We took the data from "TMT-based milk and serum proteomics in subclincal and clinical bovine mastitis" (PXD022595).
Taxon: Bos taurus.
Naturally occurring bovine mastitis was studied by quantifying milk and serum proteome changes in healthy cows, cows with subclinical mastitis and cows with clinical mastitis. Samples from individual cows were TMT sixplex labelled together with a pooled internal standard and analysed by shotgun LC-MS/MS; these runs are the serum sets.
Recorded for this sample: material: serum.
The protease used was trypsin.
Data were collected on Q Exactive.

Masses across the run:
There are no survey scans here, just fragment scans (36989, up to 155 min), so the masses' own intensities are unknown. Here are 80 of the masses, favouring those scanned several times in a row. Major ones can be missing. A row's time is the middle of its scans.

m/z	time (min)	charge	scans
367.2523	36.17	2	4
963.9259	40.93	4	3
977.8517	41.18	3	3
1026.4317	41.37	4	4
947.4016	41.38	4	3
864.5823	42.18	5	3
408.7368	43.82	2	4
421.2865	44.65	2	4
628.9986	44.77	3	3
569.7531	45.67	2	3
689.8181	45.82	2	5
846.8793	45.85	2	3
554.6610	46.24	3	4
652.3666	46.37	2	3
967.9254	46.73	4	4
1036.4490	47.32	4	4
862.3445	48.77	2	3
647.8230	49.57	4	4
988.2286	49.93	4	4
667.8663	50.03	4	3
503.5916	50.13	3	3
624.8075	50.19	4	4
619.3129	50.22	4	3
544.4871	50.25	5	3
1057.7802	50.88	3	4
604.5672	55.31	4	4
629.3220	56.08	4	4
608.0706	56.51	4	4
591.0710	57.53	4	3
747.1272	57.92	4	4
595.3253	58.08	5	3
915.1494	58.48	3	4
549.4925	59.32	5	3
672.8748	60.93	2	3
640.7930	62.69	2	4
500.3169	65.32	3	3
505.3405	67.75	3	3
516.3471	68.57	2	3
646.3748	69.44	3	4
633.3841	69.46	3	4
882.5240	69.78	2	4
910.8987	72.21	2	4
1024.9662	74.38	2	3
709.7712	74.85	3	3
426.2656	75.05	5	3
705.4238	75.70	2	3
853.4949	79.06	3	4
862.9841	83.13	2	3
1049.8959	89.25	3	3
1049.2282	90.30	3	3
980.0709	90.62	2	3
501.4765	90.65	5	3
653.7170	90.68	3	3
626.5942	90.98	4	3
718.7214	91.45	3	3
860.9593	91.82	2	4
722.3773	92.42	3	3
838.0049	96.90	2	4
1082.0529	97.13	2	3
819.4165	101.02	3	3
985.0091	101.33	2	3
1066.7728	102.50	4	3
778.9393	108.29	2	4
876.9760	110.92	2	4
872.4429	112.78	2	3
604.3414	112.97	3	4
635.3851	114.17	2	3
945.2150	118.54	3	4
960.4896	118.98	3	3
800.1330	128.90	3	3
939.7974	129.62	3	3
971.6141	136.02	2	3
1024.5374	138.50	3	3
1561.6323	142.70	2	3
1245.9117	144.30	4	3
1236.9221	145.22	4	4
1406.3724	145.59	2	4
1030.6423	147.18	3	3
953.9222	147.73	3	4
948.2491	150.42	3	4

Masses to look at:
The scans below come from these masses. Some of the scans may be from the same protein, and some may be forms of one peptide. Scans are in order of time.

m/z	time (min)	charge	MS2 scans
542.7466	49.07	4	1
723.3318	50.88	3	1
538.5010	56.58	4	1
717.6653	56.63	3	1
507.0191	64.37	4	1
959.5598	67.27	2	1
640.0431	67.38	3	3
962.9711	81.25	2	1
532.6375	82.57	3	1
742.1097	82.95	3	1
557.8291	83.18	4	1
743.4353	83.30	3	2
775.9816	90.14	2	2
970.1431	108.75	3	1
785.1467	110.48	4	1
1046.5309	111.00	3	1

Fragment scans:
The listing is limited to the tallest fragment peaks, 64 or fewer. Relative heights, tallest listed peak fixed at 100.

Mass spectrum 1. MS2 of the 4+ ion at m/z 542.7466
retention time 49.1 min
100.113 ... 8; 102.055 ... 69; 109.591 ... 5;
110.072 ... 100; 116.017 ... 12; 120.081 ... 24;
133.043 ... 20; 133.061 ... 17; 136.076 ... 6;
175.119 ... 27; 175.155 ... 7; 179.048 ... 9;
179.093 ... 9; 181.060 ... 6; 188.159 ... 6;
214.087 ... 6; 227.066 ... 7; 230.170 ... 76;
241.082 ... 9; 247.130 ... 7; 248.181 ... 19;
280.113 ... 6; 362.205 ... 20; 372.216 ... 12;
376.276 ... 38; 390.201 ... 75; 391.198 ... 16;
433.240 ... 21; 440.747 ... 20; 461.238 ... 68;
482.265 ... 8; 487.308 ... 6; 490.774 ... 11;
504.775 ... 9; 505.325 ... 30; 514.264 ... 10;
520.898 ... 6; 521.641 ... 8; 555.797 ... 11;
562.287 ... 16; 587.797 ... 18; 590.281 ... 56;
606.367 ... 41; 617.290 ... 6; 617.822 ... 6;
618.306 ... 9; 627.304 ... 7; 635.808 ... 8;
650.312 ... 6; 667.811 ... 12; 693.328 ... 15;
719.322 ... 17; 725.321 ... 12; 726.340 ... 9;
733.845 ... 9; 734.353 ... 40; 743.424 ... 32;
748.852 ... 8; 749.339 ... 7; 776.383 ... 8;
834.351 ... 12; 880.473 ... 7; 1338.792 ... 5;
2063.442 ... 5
Annotation: imm. H (110.07), tag ion (230.17), b1 (390.20), imm. E (102.06), b2 (461.24), b3 (590.28), y3 (606.37), y1 (376.28), y4 (743.42), imm. F (120.08), a2 (433.24), y5(2+) (440.75), a1 (362.21), imm. C(cam) (133.04), y7(2+) (587.80), b4 (719.32), a3 (562.29), y9-CH4SO(2+) (693.33), y4(2+) (372.22), b5 (834.35), y8(2+) (667.81), y9(2+) (725.32), y7-CH4SO(2+) (555.80), y6(2+) (514.26), y6-CH4SO(2+) (482.27), y2-H2O (487.31)
Interpretation: [+229.1629]-C[+57.0215]AEEN[+0.9840]C[+57.0215]FM[+15.9949]HHTEK[+229.1629]
Confidence: 0.90
Runners-up: n/a
From: Complement C3 (C3, Q2UVX4)

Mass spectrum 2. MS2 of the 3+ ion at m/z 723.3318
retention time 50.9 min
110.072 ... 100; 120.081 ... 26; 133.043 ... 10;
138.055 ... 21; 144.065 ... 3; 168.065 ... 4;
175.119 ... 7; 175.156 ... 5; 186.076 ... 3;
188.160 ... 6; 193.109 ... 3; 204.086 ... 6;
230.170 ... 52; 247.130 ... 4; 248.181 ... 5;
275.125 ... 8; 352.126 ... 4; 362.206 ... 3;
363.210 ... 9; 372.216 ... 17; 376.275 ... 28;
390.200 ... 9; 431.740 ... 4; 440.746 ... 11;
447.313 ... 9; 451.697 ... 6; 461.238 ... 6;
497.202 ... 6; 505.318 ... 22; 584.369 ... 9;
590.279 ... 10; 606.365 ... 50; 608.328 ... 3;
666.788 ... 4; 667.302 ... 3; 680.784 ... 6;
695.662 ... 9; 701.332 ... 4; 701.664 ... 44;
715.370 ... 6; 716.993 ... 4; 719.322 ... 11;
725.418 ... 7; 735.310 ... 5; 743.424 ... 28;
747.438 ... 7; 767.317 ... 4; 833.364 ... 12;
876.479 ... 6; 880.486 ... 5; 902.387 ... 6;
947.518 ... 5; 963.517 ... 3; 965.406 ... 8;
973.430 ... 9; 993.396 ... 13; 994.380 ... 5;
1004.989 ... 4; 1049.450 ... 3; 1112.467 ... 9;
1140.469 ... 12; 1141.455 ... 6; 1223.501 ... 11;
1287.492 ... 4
Annotation: imm. H (110.07), tag ion (230.17), y3 (606.37), precursor-CH4SO(3+) (701.66), y1 (376.28), y4 (743.42), imm. F (120.08), y2 (505.32), y4(2+) (372.22), b6 (993.40), b7 (1140.47), b5 (833.36), y5(2+) (440.75), b4 (719.32), b8-CH4SO (1223.50), imm. C(cam) (133.04), b3 (590.28), b1 (390.20), y4-H2O(2+) (363.21), a7 (1112.47), a6 (965.41), HH internal (275.13), y4-H2O (725.42), b2 (461.24), y5 (880.49), b8 (1287.49), precursor-H2O(3+) (716.99), HH-CO internal (247.13), y5-H2O(2+) (431.74), a1 (362.21), y6-CH4SO (963.52)
Interpretation: [+229.1629]-C[+57.0215]AEENC[+57.0215]FM[+15.9949]HHTEK[+229.1629] via the M+1 peak
Confidence: 0.99
Runners-up: n/a
From: Complement C3 (C3, Q2UVX4)

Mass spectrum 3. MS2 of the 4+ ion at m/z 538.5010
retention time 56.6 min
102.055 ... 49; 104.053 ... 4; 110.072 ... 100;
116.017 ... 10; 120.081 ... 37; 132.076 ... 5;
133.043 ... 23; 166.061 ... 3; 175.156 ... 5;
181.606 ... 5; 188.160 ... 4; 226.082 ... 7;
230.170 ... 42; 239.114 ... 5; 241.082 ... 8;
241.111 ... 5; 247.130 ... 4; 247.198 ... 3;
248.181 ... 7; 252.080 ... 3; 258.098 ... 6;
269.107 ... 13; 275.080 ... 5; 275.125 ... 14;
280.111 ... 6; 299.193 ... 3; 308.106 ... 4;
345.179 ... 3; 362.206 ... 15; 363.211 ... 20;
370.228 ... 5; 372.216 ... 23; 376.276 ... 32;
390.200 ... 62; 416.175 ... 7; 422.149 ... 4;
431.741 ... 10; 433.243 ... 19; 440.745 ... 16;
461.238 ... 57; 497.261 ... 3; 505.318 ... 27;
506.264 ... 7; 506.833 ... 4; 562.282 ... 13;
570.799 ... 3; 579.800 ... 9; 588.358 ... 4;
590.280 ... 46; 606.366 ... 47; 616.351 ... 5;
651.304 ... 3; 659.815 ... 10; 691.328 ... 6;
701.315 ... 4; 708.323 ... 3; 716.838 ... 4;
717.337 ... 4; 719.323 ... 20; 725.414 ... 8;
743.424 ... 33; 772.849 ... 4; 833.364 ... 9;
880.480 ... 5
Relative to scan 1, this peptide measures about 16.98 Da lighter. The peaks in common include that scan's b2, b3, b4, y1, y3, y4, y4(2+) and y5(2+). Moved by the same mass, divided by the ion's charge: scan 1's y9(2+) to 716.84.
Annotation: imm. H (110.07), b1 (390.20), b2 (461.24), imm. E (102.06), y3 (606.37), b3 (590.28), tag ion (230.17), imm. F (120.08), y4 (743.42), y1 (376.28), y2 (505.32), imm. C(cam) (133.04), y4(2+) (372.22), b4 (719.32), y4-H2O(2+) (363.21), a2 (433.24), y5(2+) (440.75), a1 (362.21), HH internal (275.13), MH internal (269.11), a3 (562.28), y8(2+) (659.82), y5-H2O(2+) (431.74), y7(2+) (579.80), b5 (833.36), y4-H2O (725.41), FMH internal (416.18), y6(2+) (506.26), a4 (691.33), C[+57.0215]F-CO internal (280.11), y5 (880.48), NC[+57.0215] internal (275.08), HT internal (239.11), MH-CO internal (241.11), HH-CO internal (247.13), y9(2+)+i (717.34), y9(2+) (716.84), imm. M (104.05), y3-H2O (588.36), C[+57.0215]F internal (308.11), y10-NH3(2+) (772.85), NC[+57.0215]F internal (422.15), b4-H2O (701.32), y6-H2O(2+) (497.26), y9-NH3(2+) (708.32), y7-H2O(2+) (570.80), y8-NH3(2+) (651.30)
Interpretation: [+229.1629]-C[+57.0215]AEENC[+57.0215]FMHHTEK[+229.1629]
Confidence: 0.99
Runners-up: n/a
From: Complement C3 (C3, Q2UVX4)

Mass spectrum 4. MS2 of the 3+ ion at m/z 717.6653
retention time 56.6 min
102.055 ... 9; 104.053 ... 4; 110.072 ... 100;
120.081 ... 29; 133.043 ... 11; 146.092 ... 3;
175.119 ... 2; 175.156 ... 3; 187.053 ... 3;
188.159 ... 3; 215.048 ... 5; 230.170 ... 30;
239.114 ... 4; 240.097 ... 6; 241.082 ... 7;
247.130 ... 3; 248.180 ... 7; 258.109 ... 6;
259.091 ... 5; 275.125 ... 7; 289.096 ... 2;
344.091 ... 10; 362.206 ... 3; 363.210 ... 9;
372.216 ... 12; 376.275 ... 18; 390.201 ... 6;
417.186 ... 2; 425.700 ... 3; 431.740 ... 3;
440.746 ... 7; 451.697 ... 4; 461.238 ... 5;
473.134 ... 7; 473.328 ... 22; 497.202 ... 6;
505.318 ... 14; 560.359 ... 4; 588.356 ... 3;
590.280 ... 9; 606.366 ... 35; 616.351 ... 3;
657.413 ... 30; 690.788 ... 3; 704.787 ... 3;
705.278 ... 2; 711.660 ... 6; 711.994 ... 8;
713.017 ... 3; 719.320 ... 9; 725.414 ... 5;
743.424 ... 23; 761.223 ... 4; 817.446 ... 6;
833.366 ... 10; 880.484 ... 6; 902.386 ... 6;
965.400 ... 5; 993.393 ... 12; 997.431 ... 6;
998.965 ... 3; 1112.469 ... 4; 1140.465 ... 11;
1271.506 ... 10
Same neutral mass as scan 3, at another charge and at about the same time. Recurring here: scan 3's b5, y1, y2, y3, y4, y4(2+), y5 and y5(2+).
Annotation: imm. H (110.07), y3 (606.37), tag ion (230.17), imm. F (120.08), y4 (743.42), y1 (376.28), y2 (505.32), b6 (993.39), y4(2+) (372.22), imm. C(cam) (133.04), b7 (1140.47), b8 (1271.51), b5 (833.37), y4-H2O(2+) (363.21), b3 (590.28), b4 (719.32), imm. E (102.06), precursor-NH3(3+) (711.99), EE-H2O internal (241.08), y5(2+) (440.75), HH internal (275.13), y5 (880.48), b1 (390.20), precursor-H2O(3+) (711.66), a6 (965.40), EE internal (259.09), b2 (461.24), y4-H2O (725.41), imm. M (104.05), HT internal (239.11), a7 (1112.47), y5-H2O(2+) (431.74), b9(2+) (704.79), a1 (362.21), y3-H2O (588.36), HH-CO internal (247.13)
Interpretation: [+229.1629]-C[+57.0215]AEENC[+57.0215]FMHHTEK[+229.1629]
Confidence: 0.99
Runners-up: n/a
From: Complement C3 (C3, Q2UVX4)

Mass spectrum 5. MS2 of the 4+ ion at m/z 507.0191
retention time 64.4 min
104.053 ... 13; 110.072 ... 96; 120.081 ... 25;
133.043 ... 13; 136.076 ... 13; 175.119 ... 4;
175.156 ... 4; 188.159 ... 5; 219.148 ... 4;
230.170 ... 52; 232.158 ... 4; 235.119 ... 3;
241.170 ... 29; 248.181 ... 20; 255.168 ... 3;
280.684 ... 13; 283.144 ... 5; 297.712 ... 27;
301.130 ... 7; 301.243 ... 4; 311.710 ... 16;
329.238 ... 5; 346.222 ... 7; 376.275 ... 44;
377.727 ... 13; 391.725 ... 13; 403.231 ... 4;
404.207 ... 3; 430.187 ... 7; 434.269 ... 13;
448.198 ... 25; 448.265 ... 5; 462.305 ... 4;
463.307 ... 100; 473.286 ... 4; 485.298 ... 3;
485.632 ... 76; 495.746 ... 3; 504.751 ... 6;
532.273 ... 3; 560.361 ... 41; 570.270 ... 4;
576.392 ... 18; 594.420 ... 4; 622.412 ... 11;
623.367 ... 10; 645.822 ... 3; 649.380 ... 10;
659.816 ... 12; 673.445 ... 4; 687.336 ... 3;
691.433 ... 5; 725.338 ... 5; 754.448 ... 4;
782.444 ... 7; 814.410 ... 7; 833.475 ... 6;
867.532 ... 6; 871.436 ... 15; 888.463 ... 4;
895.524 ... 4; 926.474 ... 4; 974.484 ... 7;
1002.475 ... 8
Annotation: y2 (463.31), imm. H (110.07), tag ion (230.17), y1 (376.28), imm. F (120.08), b3 (448.20), y3 (576.39), PDK[+229.1629]EDG internal (871.44), imm. Y (136.08), imm. M (104.05), b9(2+) (659.82), YH internal (301.13), b3-H2O (430.19), PDK[+229.1629]ED internal (814.41), a2 (283.14), b10(2+) (725.34), y2(2+) (232.16), HP internal (235.12)
Interpretation: FYHPDK[+229.1629]EDGMLSK[+229.1629]
Confidence: 0.75
Runners-up: n/a
From: Complement C3 (C3, Q2UVX4), if the peptide is right

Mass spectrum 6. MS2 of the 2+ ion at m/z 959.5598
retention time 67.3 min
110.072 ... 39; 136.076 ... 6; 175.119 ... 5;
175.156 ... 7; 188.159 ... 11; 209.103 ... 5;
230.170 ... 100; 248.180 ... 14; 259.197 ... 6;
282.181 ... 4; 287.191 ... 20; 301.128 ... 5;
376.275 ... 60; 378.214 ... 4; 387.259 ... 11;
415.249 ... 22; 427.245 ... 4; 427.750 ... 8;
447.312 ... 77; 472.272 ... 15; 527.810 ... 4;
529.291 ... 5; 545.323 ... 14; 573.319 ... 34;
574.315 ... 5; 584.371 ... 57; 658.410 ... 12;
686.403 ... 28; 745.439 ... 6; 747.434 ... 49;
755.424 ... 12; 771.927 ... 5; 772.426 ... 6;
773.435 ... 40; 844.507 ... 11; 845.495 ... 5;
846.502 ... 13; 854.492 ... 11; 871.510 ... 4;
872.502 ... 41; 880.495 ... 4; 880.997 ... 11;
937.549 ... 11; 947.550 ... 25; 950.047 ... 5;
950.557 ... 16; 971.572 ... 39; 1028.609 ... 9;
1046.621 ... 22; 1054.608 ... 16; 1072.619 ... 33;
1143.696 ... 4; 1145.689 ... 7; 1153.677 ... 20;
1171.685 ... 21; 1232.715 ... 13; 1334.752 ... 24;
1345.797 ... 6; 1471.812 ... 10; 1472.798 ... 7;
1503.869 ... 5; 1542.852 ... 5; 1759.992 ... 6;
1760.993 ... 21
Annotation: tag ion (230.17), y2 (447.31), y1 (376.28), y3 (584.37), y4 (747.43), b7 (872.50), b6 (773.44), b8 (971.57), imm. H (110.07), b4 (573.32), b9 (1072.62), b5 (686.40), y6 (947.55), b11 (1334.75), b2 (415.25), y7 (1046.62), b10 (1171.69), b1 (287.19), b10-H2O (1153.68), precursor-H2O(2+) (950.56), b9-H2O (1054.61), b3 (472.27), a4 (545.32), y5 (846.50), y9 (1232.72), b6-H2O (755.42), a5 (658.41), a7 (844.51), b7-H2O (854.49), a2 (387.26), b12 (1471.81), y7-H2O (1028.61), y8 (1145.69), a6 (745.44), b13(2+)+i (772.43), imm. Y (136.08), a1 (259.20), y10 (1345.80), YH internal (301.13), y12 (1503.87), HA internal (209.10), b13(2+) (771.93), b13 (1542.85), a10 (1143.70)
Interpretation: [+229.1629]-GQGTLSVVTVYHAK[+229.1629]
Confidence: 0.99
Runners-up: n/a
From: Complement C3 (C3, Q2UVX4)

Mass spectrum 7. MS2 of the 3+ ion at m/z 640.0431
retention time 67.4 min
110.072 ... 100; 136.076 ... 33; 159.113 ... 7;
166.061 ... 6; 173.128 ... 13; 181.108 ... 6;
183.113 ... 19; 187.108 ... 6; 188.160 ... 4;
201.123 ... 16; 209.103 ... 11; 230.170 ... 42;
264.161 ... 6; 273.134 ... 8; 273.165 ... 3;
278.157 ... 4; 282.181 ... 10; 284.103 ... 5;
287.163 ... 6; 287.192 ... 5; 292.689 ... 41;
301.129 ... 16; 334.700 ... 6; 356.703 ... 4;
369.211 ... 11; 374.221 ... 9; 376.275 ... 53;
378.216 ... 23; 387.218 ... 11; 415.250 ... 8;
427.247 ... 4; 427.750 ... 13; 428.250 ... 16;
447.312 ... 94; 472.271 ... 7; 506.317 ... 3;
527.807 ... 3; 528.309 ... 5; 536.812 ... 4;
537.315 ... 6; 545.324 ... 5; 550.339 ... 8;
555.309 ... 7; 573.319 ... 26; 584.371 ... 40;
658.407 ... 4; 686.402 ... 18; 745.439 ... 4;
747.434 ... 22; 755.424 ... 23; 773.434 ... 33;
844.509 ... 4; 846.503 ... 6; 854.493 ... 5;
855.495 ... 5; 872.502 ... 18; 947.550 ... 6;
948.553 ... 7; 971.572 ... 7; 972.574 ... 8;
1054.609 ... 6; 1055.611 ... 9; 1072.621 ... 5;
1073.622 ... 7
The same neutral mass as scan 6, at another charge and at about the same time. Shared peaks include that scan's b8, b9, y1, y2, y3, y4, y5 and y6.
Annotation: imm. H (110.07), y2 (447.31), y1 (376.28), tag ion (230.17), y3(2+) (292.69), y3 (584.37), b6 (773.43), imm. Y (136.08), b4 (573.32), b6-H2O (755.42), y4 (747.43), LS-H2O internal (183.11), b5 (686.40), b7 (872.50), YH internal (301.13), LS internal (201.12), LS-CO internal (173.13), HA internal (209.10), y4(2+) (374.22), b8+i (972.57), YH-CO internal (273.13), b2 (415.25), b3 (472.27), b8 (971.57), SV-CO internal (159.11), b4-H2O (555.31), HA-CO internal (181.11), y5 (846.50), b9-H2O (1054.61), y6 (947.55), SV internal (187.11), b7-H2O+i (855.50), b7-H2O (854.49), a4 (545.32), b9 (1072.62), b1 (287.19), a7 (844.51), a5 (658.41), a6 (745.44)
Interpretation: [+229.1629]-GQGTLSVVTVYHAK[+229.1629]
Confidence: 0.99
Runners-up: n/a
From: Complement C3 (C3, Q2UVX4)

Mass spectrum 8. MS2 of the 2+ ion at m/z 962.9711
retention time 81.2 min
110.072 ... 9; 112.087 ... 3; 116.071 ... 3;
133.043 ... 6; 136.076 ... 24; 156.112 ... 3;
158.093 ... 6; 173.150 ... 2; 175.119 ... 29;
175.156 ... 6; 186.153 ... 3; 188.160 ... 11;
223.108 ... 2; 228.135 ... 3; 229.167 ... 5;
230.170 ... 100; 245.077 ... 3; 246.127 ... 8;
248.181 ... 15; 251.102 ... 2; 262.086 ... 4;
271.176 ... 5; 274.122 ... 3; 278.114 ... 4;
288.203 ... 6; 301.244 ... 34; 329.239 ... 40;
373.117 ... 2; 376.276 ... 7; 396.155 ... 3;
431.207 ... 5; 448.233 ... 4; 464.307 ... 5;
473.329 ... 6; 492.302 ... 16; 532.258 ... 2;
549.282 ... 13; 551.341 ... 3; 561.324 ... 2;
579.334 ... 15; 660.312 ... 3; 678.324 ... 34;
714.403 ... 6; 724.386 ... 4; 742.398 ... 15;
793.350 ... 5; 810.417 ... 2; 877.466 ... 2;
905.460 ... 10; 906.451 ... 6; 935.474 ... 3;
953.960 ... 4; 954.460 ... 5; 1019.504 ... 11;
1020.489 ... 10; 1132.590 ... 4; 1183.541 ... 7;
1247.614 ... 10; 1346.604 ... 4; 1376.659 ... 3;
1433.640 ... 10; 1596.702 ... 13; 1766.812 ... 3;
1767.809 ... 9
Annotation: tag ion (230.17), b1 (329.24), y5 (678.32), a1 (301.24), y1 (175.12), imm. Y (136.08), b2 (492.30), b3 (579.33), b4 (742.40), y4 (549.28), y12 (1596.70), b6 (1019.50), b8 (1247.61), b5 (905.46), y11 (1433.64), C[+57.0215]I-CO internal (246.13), y9 (1183.54), imm. C(cam) (133.04), y1-NH3 (158.09), a4 (714.40), y2 (288.20), y3-NH3 (431.21), precursor-NH3(2+) (954.46), y2-NH3 (271.18), a2 (464.31), y6 (793.35), YN internal (278.11), y10 (1346.60), TC[+57.0215] internal (262.09), precursor-H2O(2+) (953.96), b4-H2O (724.39), b7 (1132.59), y3 (448.23), imm. R-NH3 (112.09), y5-H2O (660.31), a3 (551.34), NL internal (228.14), b9 (1376.66), DE internal (245.08), C[+57.0215]I internal (274.12), b3-H2O (561.32), YS internal (251.10), y4-NH3 (532.26), a5 (877.47), YS-CO internal (223.11)
Interpretation: [+229.1629]-VYSYYNLDETC[+57.0215]IR
Confidence: 0.99
Runners-up: n/a
From: Complement C3 (C3, Q2UVX4)

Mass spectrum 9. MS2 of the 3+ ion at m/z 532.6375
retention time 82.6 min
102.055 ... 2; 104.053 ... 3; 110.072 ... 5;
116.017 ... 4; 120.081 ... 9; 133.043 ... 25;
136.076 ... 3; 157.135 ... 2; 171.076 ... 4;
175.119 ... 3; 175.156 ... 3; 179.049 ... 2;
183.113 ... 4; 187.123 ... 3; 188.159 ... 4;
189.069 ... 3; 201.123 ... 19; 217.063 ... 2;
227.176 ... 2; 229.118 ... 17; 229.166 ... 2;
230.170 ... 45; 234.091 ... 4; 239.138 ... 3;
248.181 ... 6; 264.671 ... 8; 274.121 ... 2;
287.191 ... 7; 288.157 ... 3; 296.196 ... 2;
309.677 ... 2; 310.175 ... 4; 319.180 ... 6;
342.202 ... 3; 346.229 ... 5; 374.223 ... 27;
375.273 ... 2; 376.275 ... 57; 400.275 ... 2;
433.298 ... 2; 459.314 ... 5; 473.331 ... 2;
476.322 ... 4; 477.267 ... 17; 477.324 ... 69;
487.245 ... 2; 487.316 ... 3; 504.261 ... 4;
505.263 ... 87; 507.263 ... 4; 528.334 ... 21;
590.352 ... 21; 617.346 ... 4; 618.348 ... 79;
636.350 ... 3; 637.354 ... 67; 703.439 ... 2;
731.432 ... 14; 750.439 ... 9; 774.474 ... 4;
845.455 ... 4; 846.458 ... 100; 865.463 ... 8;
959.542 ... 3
Annotation: b6 (846.46), b3 (505.26), b4 (618.35), y2 (477.32), y3 (637.35), y1 (376.28), tag ion (230.17), b2 (374.22), imm. C(cam) (133.04), a4 (590.35), LD-CO internal (201.12), LD internal (229.12), a3 (477.27), b5 (731.43), y4 (750.44), y5 (865.46), b1 (287.19), y3(2+) (319.18), a2 (346.23), y2-H2O (459.31), y3-H2O(2+) (310.18), imm. M (104.05), b7 (959.54), ILD internal (342.20), a5 (703.44), IC[+57.0215] internal (274.12), IL internal (227.18)
Interpretation: [+229.1629]-GSMILDIC[+57.0215]TK[+229.1629]
Confidence: 0.99
Runners-up: n/a
From: Complement C3 (C3, Q2UVX4)

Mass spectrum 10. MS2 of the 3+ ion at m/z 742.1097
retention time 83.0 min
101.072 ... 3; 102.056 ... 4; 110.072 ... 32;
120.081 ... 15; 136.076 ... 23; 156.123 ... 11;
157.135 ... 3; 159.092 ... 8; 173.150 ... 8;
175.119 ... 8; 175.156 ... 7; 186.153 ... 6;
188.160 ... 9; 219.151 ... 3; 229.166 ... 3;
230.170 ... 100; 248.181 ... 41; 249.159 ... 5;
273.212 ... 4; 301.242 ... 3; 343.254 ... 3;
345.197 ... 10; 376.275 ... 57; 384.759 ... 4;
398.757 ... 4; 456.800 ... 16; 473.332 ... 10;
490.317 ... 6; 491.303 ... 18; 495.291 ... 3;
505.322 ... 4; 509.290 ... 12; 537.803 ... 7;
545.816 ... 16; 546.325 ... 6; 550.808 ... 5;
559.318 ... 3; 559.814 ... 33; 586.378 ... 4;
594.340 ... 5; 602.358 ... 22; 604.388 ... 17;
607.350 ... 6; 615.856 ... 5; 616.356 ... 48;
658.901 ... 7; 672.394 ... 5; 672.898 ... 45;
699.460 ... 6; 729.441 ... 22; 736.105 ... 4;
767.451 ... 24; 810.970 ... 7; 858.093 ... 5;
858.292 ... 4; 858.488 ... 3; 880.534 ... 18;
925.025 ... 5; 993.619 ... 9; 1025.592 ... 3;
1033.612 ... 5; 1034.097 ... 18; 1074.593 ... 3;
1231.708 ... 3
Annotation: tag ion (230.17), y1 (376.28), b7(2+) (616.36), b8(2+) (672.90), b6(2+) (559.81), y4 (767.45), imm. Y (136.08), b9(2+) (729.44), y2 (491.30), y5 (880.53), y3 (604.39), b5(2+) (509.29), b1 (345.20), y6 (993.62), b10(2+) (810.97), b7-H2O(2+) (607.35), b6-H2O(2+) (550.81), b12(2+) (925.03), y3-H2O (586.38), precursor-H2O(3+) (736.11), b7 (1231.71)
Interpretation: [+229.1629]-DSNK[+229.1629]NTLIIYLDK[+229.1629]
Confidence: 0.99
Runners-up: n/a
From: Complement C3 (C3, Q2UVX4)

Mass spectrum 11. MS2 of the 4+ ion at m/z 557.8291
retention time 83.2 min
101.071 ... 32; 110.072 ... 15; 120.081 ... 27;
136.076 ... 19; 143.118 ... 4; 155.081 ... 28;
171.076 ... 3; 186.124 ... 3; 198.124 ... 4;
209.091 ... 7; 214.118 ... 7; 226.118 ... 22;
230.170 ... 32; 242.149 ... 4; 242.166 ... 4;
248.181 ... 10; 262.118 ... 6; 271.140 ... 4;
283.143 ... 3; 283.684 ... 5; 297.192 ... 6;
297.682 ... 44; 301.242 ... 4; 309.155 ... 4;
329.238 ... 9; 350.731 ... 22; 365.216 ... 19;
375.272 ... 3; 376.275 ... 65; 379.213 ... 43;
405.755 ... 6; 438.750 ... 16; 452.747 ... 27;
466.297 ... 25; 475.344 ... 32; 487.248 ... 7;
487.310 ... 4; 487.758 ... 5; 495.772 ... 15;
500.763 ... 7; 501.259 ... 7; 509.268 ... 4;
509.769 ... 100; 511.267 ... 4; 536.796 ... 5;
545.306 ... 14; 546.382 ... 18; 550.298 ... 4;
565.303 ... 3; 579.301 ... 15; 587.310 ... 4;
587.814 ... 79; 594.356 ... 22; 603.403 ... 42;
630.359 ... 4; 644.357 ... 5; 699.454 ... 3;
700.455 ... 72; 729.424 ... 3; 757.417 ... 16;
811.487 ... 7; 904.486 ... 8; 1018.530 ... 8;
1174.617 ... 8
Annotation: b6(2+) (509.77), b8(2+) (587.81), y5 (700.46), y1 (376.28), b3(2+) (297.68), b4(2+) (379.21), y4 (603.40), tag ion (230.17), imm. Q (101.07), y2 (475.34), PG internal (155.08), imm. F (120.08), b5(2+) (452.75), b2 (466.30), QP internal (226.12), b3 (594.36), y5(2+) (350.73), imm. Y (136.08), y3 (546.38), b4 (757.42), imm. H (110.07), b8-NH3(2+) (579.30), b1 (329.24), b5 (904.49), b6 (1018.53), b8 (1174.62), NV internal (214.12), b6-NH3(2+) (501.26), b6-H2O(2+) (500.76), y6-NH3 (811.49), FN internal (262.12), b9(2+) (644.36), IQ internal (242.15), b7-H2O(2+) (550.30), NVG internal (271.14), QP-CO internal (198.12), a1 (301.24), a4 (729.42), NV-CO internal (186.12)
Interpretation: [+229.1629]-VHQYFNVGLIQPGAVK[+229.1629]
Confidence: 0.99
Runners-up: n/a
From: Complement C3 (C3, Q2UVX4)

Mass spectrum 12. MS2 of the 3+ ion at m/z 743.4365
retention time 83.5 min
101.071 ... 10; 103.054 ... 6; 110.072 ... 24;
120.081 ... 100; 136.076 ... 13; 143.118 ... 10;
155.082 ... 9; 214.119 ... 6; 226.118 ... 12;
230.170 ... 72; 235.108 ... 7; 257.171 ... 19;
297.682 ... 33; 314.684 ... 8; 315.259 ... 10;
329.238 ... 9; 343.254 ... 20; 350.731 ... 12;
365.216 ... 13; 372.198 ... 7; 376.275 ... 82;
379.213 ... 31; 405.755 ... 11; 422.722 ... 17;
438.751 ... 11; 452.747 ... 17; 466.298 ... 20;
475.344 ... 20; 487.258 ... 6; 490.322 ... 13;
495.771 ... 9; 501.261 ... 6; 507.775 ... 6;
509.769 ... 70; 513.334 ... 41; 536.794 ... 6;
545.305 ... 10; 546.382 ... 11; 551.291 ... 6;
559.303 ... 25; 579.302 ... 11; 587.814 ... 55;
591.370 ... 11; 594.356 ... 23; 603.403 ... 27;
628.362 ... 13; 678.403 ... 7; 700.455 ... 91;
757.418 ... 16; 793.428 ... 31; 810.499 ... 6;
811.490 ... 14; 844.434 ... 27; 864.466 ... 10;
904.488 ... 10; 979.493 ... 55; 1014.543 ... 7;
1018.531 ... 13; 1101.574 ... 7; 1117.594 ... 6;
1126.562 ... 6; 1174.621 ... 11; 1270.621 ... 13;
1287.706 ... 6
The same neutral mass as scan 11, at another charge and at about the same time. The peaks in common include scan 11's b8, b8(2+), y1, y2, y3, y4, y5 and y5(2+).
Annotation: imm. F (120.08), y5 (700.46), y1 (376.28), tag ion (230.17), b6(2+) (509.77), b8(2+) (587.81), b3(2+) (297.68), b4(2+) (379.21), y4 (603.40), b7(2+) (559.30), imm. H (110.07), b3 (594.36), b2 (466.30), y2 (475.34), b5(2+) (452.75), b4 (757.42), y6-NH3 (811.49), b6 (1018.53), imm. Y (136.08), y5(2+) (350.73), QP internal (226.12), y3 (546.38), b8 (1174.62), b8-NH3(2+) (579.30), imm. Q (101.07), b5 (904.49), PG internal (155.08), b1 (329.24), b6-NH3(2+) (501.26), b7 (1117.59), NV internal (214.12), b9 (1287.71)
Interpretation: [+229.1629]-VHQYFNVGLIQPGAVK[+229.1629]
Confidence: 0.99
Runners-up: n/a
From: Complement C3 (C3, Q2UVX4)
Another precursor seems to contribute: [+229.1629]-IFTSDADFSGITDDHK[+229.1629], charge 3, m/z 743.05; its peaks: b2 (490.32), y2 (513.33), b3 (591.37), y3 (628.36), b4 (678.40), b5 (793.43), y5 (844.43), b6 (864.47), b7 (979.49), y7 (1014.54), y8 (1101.57), b8 (1126.56), b10 (1270.62)

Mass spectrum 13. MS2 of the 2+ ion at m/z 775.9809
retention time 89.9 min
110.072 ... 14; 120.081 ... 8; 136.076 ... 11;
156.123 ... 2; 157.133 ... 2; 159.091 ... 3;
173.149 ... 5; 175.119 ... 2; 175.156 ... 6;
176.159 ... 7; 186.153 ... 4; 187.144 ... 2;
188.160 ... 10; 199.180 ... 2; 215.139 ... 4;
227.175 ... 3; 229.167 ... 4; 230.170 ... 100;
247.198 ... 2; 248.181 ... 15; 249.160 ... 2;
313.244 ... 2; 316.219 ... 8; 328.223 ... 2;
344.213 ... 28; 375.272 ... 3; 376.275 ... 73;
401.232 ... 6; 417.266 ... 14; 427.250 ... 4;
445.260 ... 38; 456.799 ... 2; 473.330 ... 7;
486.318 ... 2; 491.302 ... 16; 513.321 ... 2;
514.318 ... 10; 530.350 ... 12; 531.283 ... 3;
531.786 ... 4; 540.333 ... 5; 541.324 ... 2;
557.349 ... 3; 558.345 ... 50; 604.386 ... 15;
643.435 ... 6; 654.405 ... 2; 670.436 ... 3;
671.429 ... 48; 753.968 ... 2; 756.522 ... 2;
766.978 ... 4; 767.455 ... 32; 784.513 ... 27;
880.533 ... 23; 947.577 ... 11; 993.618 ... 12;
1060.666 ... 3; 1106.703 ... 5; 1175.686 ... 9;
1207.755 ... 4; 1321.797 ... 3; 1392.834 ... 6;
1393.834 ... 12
Relative to scan 10, this peptide measures about 673.36 Da lighter. Recurring here: that scan's y1, y2, y3, y4, y5 and y6. Moved by the same mass: that scan's b7 to 558.35 (b3 here).
Annotation: tag ion (230.17), y1 (376.28), b3 (558.35), b4 (671.43), b2 (445.26), y4 (767.46), b1 (344.21), b5 (784.51), y5 (880.53), y2 (491.30), y3 (604.39), a2 (417.27), a3 (530.35), y6 (993.62), imm. Y (136.08), b6 (947.58), b8 (1175.69), a1 (316.22), a4 (643.44), y7 (1106.70), b3-H2O (540.33), precursor-H2O(2+) (766.98), y8 (1207.76), TL internal (215.14), b2-H2O (427.25), b7 (1060.67), LI internal (227.18), TL-CO internal (187.14), LI-CO internal (199.18), TLI internal (328.22), b4-NH3 (654.41), a5 (756.52), b3-NH3 (541.32)
Interpretation: [+229.1629]-NTLIIYLDK[+229.1629]
Confidence: 0.99
Runners-up: n/a
From: Complement C3 (C3, Q2UVX4)

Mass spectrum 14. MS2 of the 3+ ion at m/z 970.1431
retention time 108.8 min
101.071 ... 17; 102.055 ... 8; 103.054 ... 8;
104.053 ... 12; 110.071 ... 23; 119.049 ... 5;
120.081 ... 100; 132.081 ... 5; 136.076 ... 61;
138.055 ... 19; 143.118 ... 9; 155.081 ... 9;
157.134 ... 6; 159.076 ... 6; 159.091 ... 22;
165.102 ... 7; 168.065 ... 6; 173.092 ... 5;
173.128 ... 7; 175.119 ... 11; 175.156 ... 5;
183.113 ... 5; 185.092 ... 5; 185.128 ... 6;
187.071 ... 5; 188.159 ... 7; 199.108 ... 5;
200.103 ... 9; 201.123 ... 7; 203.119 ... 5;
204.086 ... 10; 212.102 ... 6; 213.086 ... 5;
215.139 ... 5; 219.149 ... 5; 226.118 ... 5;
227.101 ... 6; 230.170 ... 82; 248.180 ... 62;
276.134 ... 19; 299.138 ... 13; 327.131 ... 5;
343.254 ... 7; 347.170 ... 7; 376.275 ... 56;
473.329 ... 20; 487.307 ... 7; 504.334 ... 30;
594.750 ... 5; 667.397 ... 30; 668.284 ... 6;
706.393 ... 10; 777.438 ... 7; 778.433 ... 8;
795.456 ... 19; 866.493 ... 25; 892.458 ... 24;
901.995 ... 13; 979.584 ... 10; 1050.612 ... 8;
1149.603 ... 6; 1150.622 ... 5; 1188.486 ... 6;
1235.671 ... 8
Annotation: imm. F (120.08), tag ion (230.17), imm. Y (136.08), y1 (376.28), y2 (504.33), y3 (667.40), y5 (866.49), y4 (795.46), FQ internal (276.13), imm. Q (101.07), a2 (299.14), imm. M (104.05), y6 (979.58), AT-H2O internal (155.08), QA internal (200.10), y11(2+) (778.43), y7 (1050.61), y2-NH3 (487.31), FQA internal (347.17), b12-H2O (1188.49), AL internal (185.13), AL-CO internal (157.13), AT internal (173.09), b2 (327.13)
Interpretation: YYGGGYGSTQATFMVFQALAQYQK[+229.1629]
Confidence: 0.90
Runners-up: n/a
From: Complement C3 (C3, Q2UVX4)

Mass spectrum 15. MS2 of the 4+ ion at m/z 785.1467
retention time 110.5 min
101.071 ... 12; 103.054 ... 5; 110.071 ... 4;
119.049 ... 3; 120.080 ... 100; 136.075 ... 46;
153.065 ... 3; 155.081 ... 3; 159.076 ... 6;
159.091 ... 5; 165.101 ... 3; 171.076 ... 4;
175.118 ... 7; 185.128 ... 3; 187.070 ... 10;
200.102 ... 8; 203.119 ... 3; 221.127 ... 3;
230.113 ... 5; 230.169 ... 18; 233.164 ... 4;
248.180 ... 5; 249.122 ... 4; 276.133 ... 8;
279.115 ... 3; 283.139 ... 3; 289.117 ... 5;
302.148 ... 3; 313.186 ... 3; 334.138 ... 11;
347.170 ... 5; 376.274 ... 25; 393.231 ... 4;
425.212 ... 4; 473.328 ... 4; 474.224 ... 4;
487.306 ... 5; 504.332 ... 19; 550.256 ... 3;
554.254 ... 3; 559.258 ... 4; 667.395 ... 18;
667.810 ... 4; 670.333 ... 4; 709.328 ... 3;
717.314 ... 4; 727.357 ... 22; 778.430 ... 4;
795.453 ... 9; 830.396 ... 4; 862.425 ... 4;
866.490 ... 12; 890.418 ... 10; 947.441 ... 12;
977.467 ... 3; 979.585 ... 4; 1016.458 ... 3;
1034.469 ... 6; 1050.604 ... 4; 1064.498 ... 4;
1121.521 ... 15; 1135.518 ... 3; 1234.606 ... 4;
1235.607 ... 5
Against scan 14, this peptide measures about 229.15 Da heavier. Recurring here: that scan's y1, y2, y3, y4, y5, y7 and y11(2+).
Annotation: imm. F (120.08), imm. Y (136.08), y1 (376.27), b5 (727.36), y2 (504.33), y3 (667.40), tag ion (230.17), y5 (866.49), imm. Q (101.07), b7 (947.44), b6 (890.42), y4 (795.45), FQ internal (276.13), QA internal (200.10), b8 (1034.47), y2-NH3 (487.31), FQA internal (347.17), TQ internal (230.11), TF internal (249.12), b1 (393.23), b4 (670.33), y11(2+) (778.43), y7 (1050.60), a6 (862.43), b9 (1135.52), AL internal (185.13), TF-CO internal (221.13), QAL internal (313.19), FM internal (279.12), b8-H2O (1016.46)
Interpretation: [+229.1629]-YYGGGYGSTQATFMVFQALAQYQK[+229.1629]
Confidence: 0.90
Runners-up: n/a
From: Complement C3 (C3, Q2UVX4)

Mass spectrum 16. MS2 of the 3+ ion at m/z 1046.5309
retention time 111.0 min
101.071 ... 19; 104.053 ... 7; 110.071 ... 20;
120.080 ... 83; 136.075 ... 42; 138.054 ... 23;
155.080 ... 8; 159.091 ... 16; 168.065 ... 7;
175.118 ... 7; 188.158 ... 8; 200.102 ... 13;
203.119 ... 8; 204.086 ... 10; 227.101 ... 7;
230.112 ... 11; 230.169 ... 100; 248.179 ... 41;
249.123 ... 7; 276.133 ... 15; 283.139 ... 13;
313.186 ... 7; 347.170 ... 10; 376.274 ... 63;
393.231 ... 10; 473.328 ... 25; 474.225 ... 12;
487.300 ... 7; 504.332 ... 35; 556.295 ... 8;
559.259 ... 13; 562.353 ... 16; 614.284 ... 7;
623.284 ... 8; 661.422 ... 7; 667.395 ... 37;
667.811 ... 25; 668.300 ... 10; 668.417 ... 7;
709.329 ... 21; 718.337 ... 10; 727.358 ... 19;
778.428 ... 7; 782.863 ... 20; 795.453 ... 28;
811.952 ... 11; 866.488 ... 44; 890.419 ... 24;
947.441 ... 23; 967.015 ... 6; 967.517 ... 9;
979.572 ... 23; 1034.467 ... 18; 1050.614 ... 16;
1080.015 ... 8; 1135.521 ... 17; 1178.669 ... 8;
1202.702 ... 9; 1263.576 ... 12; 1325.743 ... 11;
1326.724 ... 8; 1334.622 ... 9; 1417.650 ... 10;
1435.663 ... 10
Same neutral mass as scan 15, in a different charge state. Recurring here: scan 15's b9, y1, y2, y3, y4, y5, y7 and y11(2+).
Annotation: tag ion (230.17), imm. F (120.08), y1 (376.27), y5 (866.49), imm. Y (136.08), y3 (667.40), y2 (504.33), y4 (795.45), b6 (890.42), y6 (979.57), b7 (947.44), b5 (727.36), imm. Q (101.07), b8 (1034.47), b9 (1135.52), y7 (1050.61), FQ internal (276.13), QA internal (200.10), b10 (1263.58), TQ internal (230.11), y9 (1325.74), b12-H2O (1417.65), FQA internal (347.17), b12 (1435.66), b1 (393.23), b11 (1334.62), y8 (1178.67), b2 (556.30), y11(2+) (778.43), y2-NH3 (487.30), TF internal (249.12), QAL internal (313.19), imm. M (104.05)
Interpretation: [+229.1629]-YYGGGYGSTQATFMVFQALAQYQK[+229.1629]
Confidence: 0.99
Runners-up: n/a
From: Complement C3 (C3, Q2UVX4)

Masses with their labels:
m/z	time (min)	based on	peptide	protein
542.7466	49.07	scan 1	[+229.1629]-C[+57.0215]AEEN[+0.9840]C[+57.0215]FM[+15.9949]HHTEK[+229.1629]	C3
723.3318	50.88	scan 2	[+229.1629]-C[+57.0215]AEENC[+57.0215]FM[+15.9949]HHTEK[+229.1629] via the M+1 peak	C3
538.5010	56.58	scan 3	[+229.1629]-C[+57.0215]AEENC[+57.0215]FMHHTEK[+229.1629]	C3
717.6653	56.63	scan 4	[+229.1629]-C[+57.0215]AEENC[+57.0215]FMHHTEK[+229.1629]	C3
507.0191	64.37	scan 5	FYHPDK[+229.1629]EDGMLSK[+229.1629] (uncertain)	C3, if the peptide is right
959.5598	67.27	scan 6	[+229.1629]-GQGTLSVVTVYHAK[+229.1629]	C3
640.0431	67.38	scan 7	[+229.1629]-GQGTLSVVTVYHAK[+229.1629]	C3
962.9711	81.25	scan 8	[+229.1629]-VYSYYNLDETC[+57.0215]IR	C3
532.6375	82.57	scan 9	[+229.1629]-GSMILDIC[+57.0215]TK[+229.1629]	C3
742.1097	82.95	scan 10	[+229.1629]-DSNK[+229.1629]NTLIIYLDK[+229.1629]	C3
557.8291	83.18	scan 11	[+229.1629]-VHQYFNVGLIQPGAVK[+229.1629]	C3
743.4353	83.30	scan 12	[+229.1629]-VHQYFNVGLIQPGAVK[+229.1629]	C3
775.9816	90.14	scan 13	[+229.1629]-NTLIIYLDK[+229.1629]	C3
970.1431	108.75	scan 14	YYGGGYGSTQATFMVFQALAQYQK[+229.1629]	C3
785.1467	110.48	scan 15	[+229.1629]-YYGGGYGSTQATFMVFQALAQYQK[+229.1629]	C3
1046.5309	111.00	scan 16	[+229.1629]-YYGGGYGSTQATFMVFQALAQYQK[+229.1629]	C3

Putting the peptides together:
- Scans 1, 2, 3, 4, 6, 7, 8, 9, 10, 11, 12, 13, 14, 15 and 16: 8 peptides of Complement C3 (C3, Q2UVX4). These scans cover residues 1260-1283, 1337-1350, 1381-1390, 1436-1448, 1461-1489 and 1511-1523 of its 1661 residues. Scan 5 may belong here too.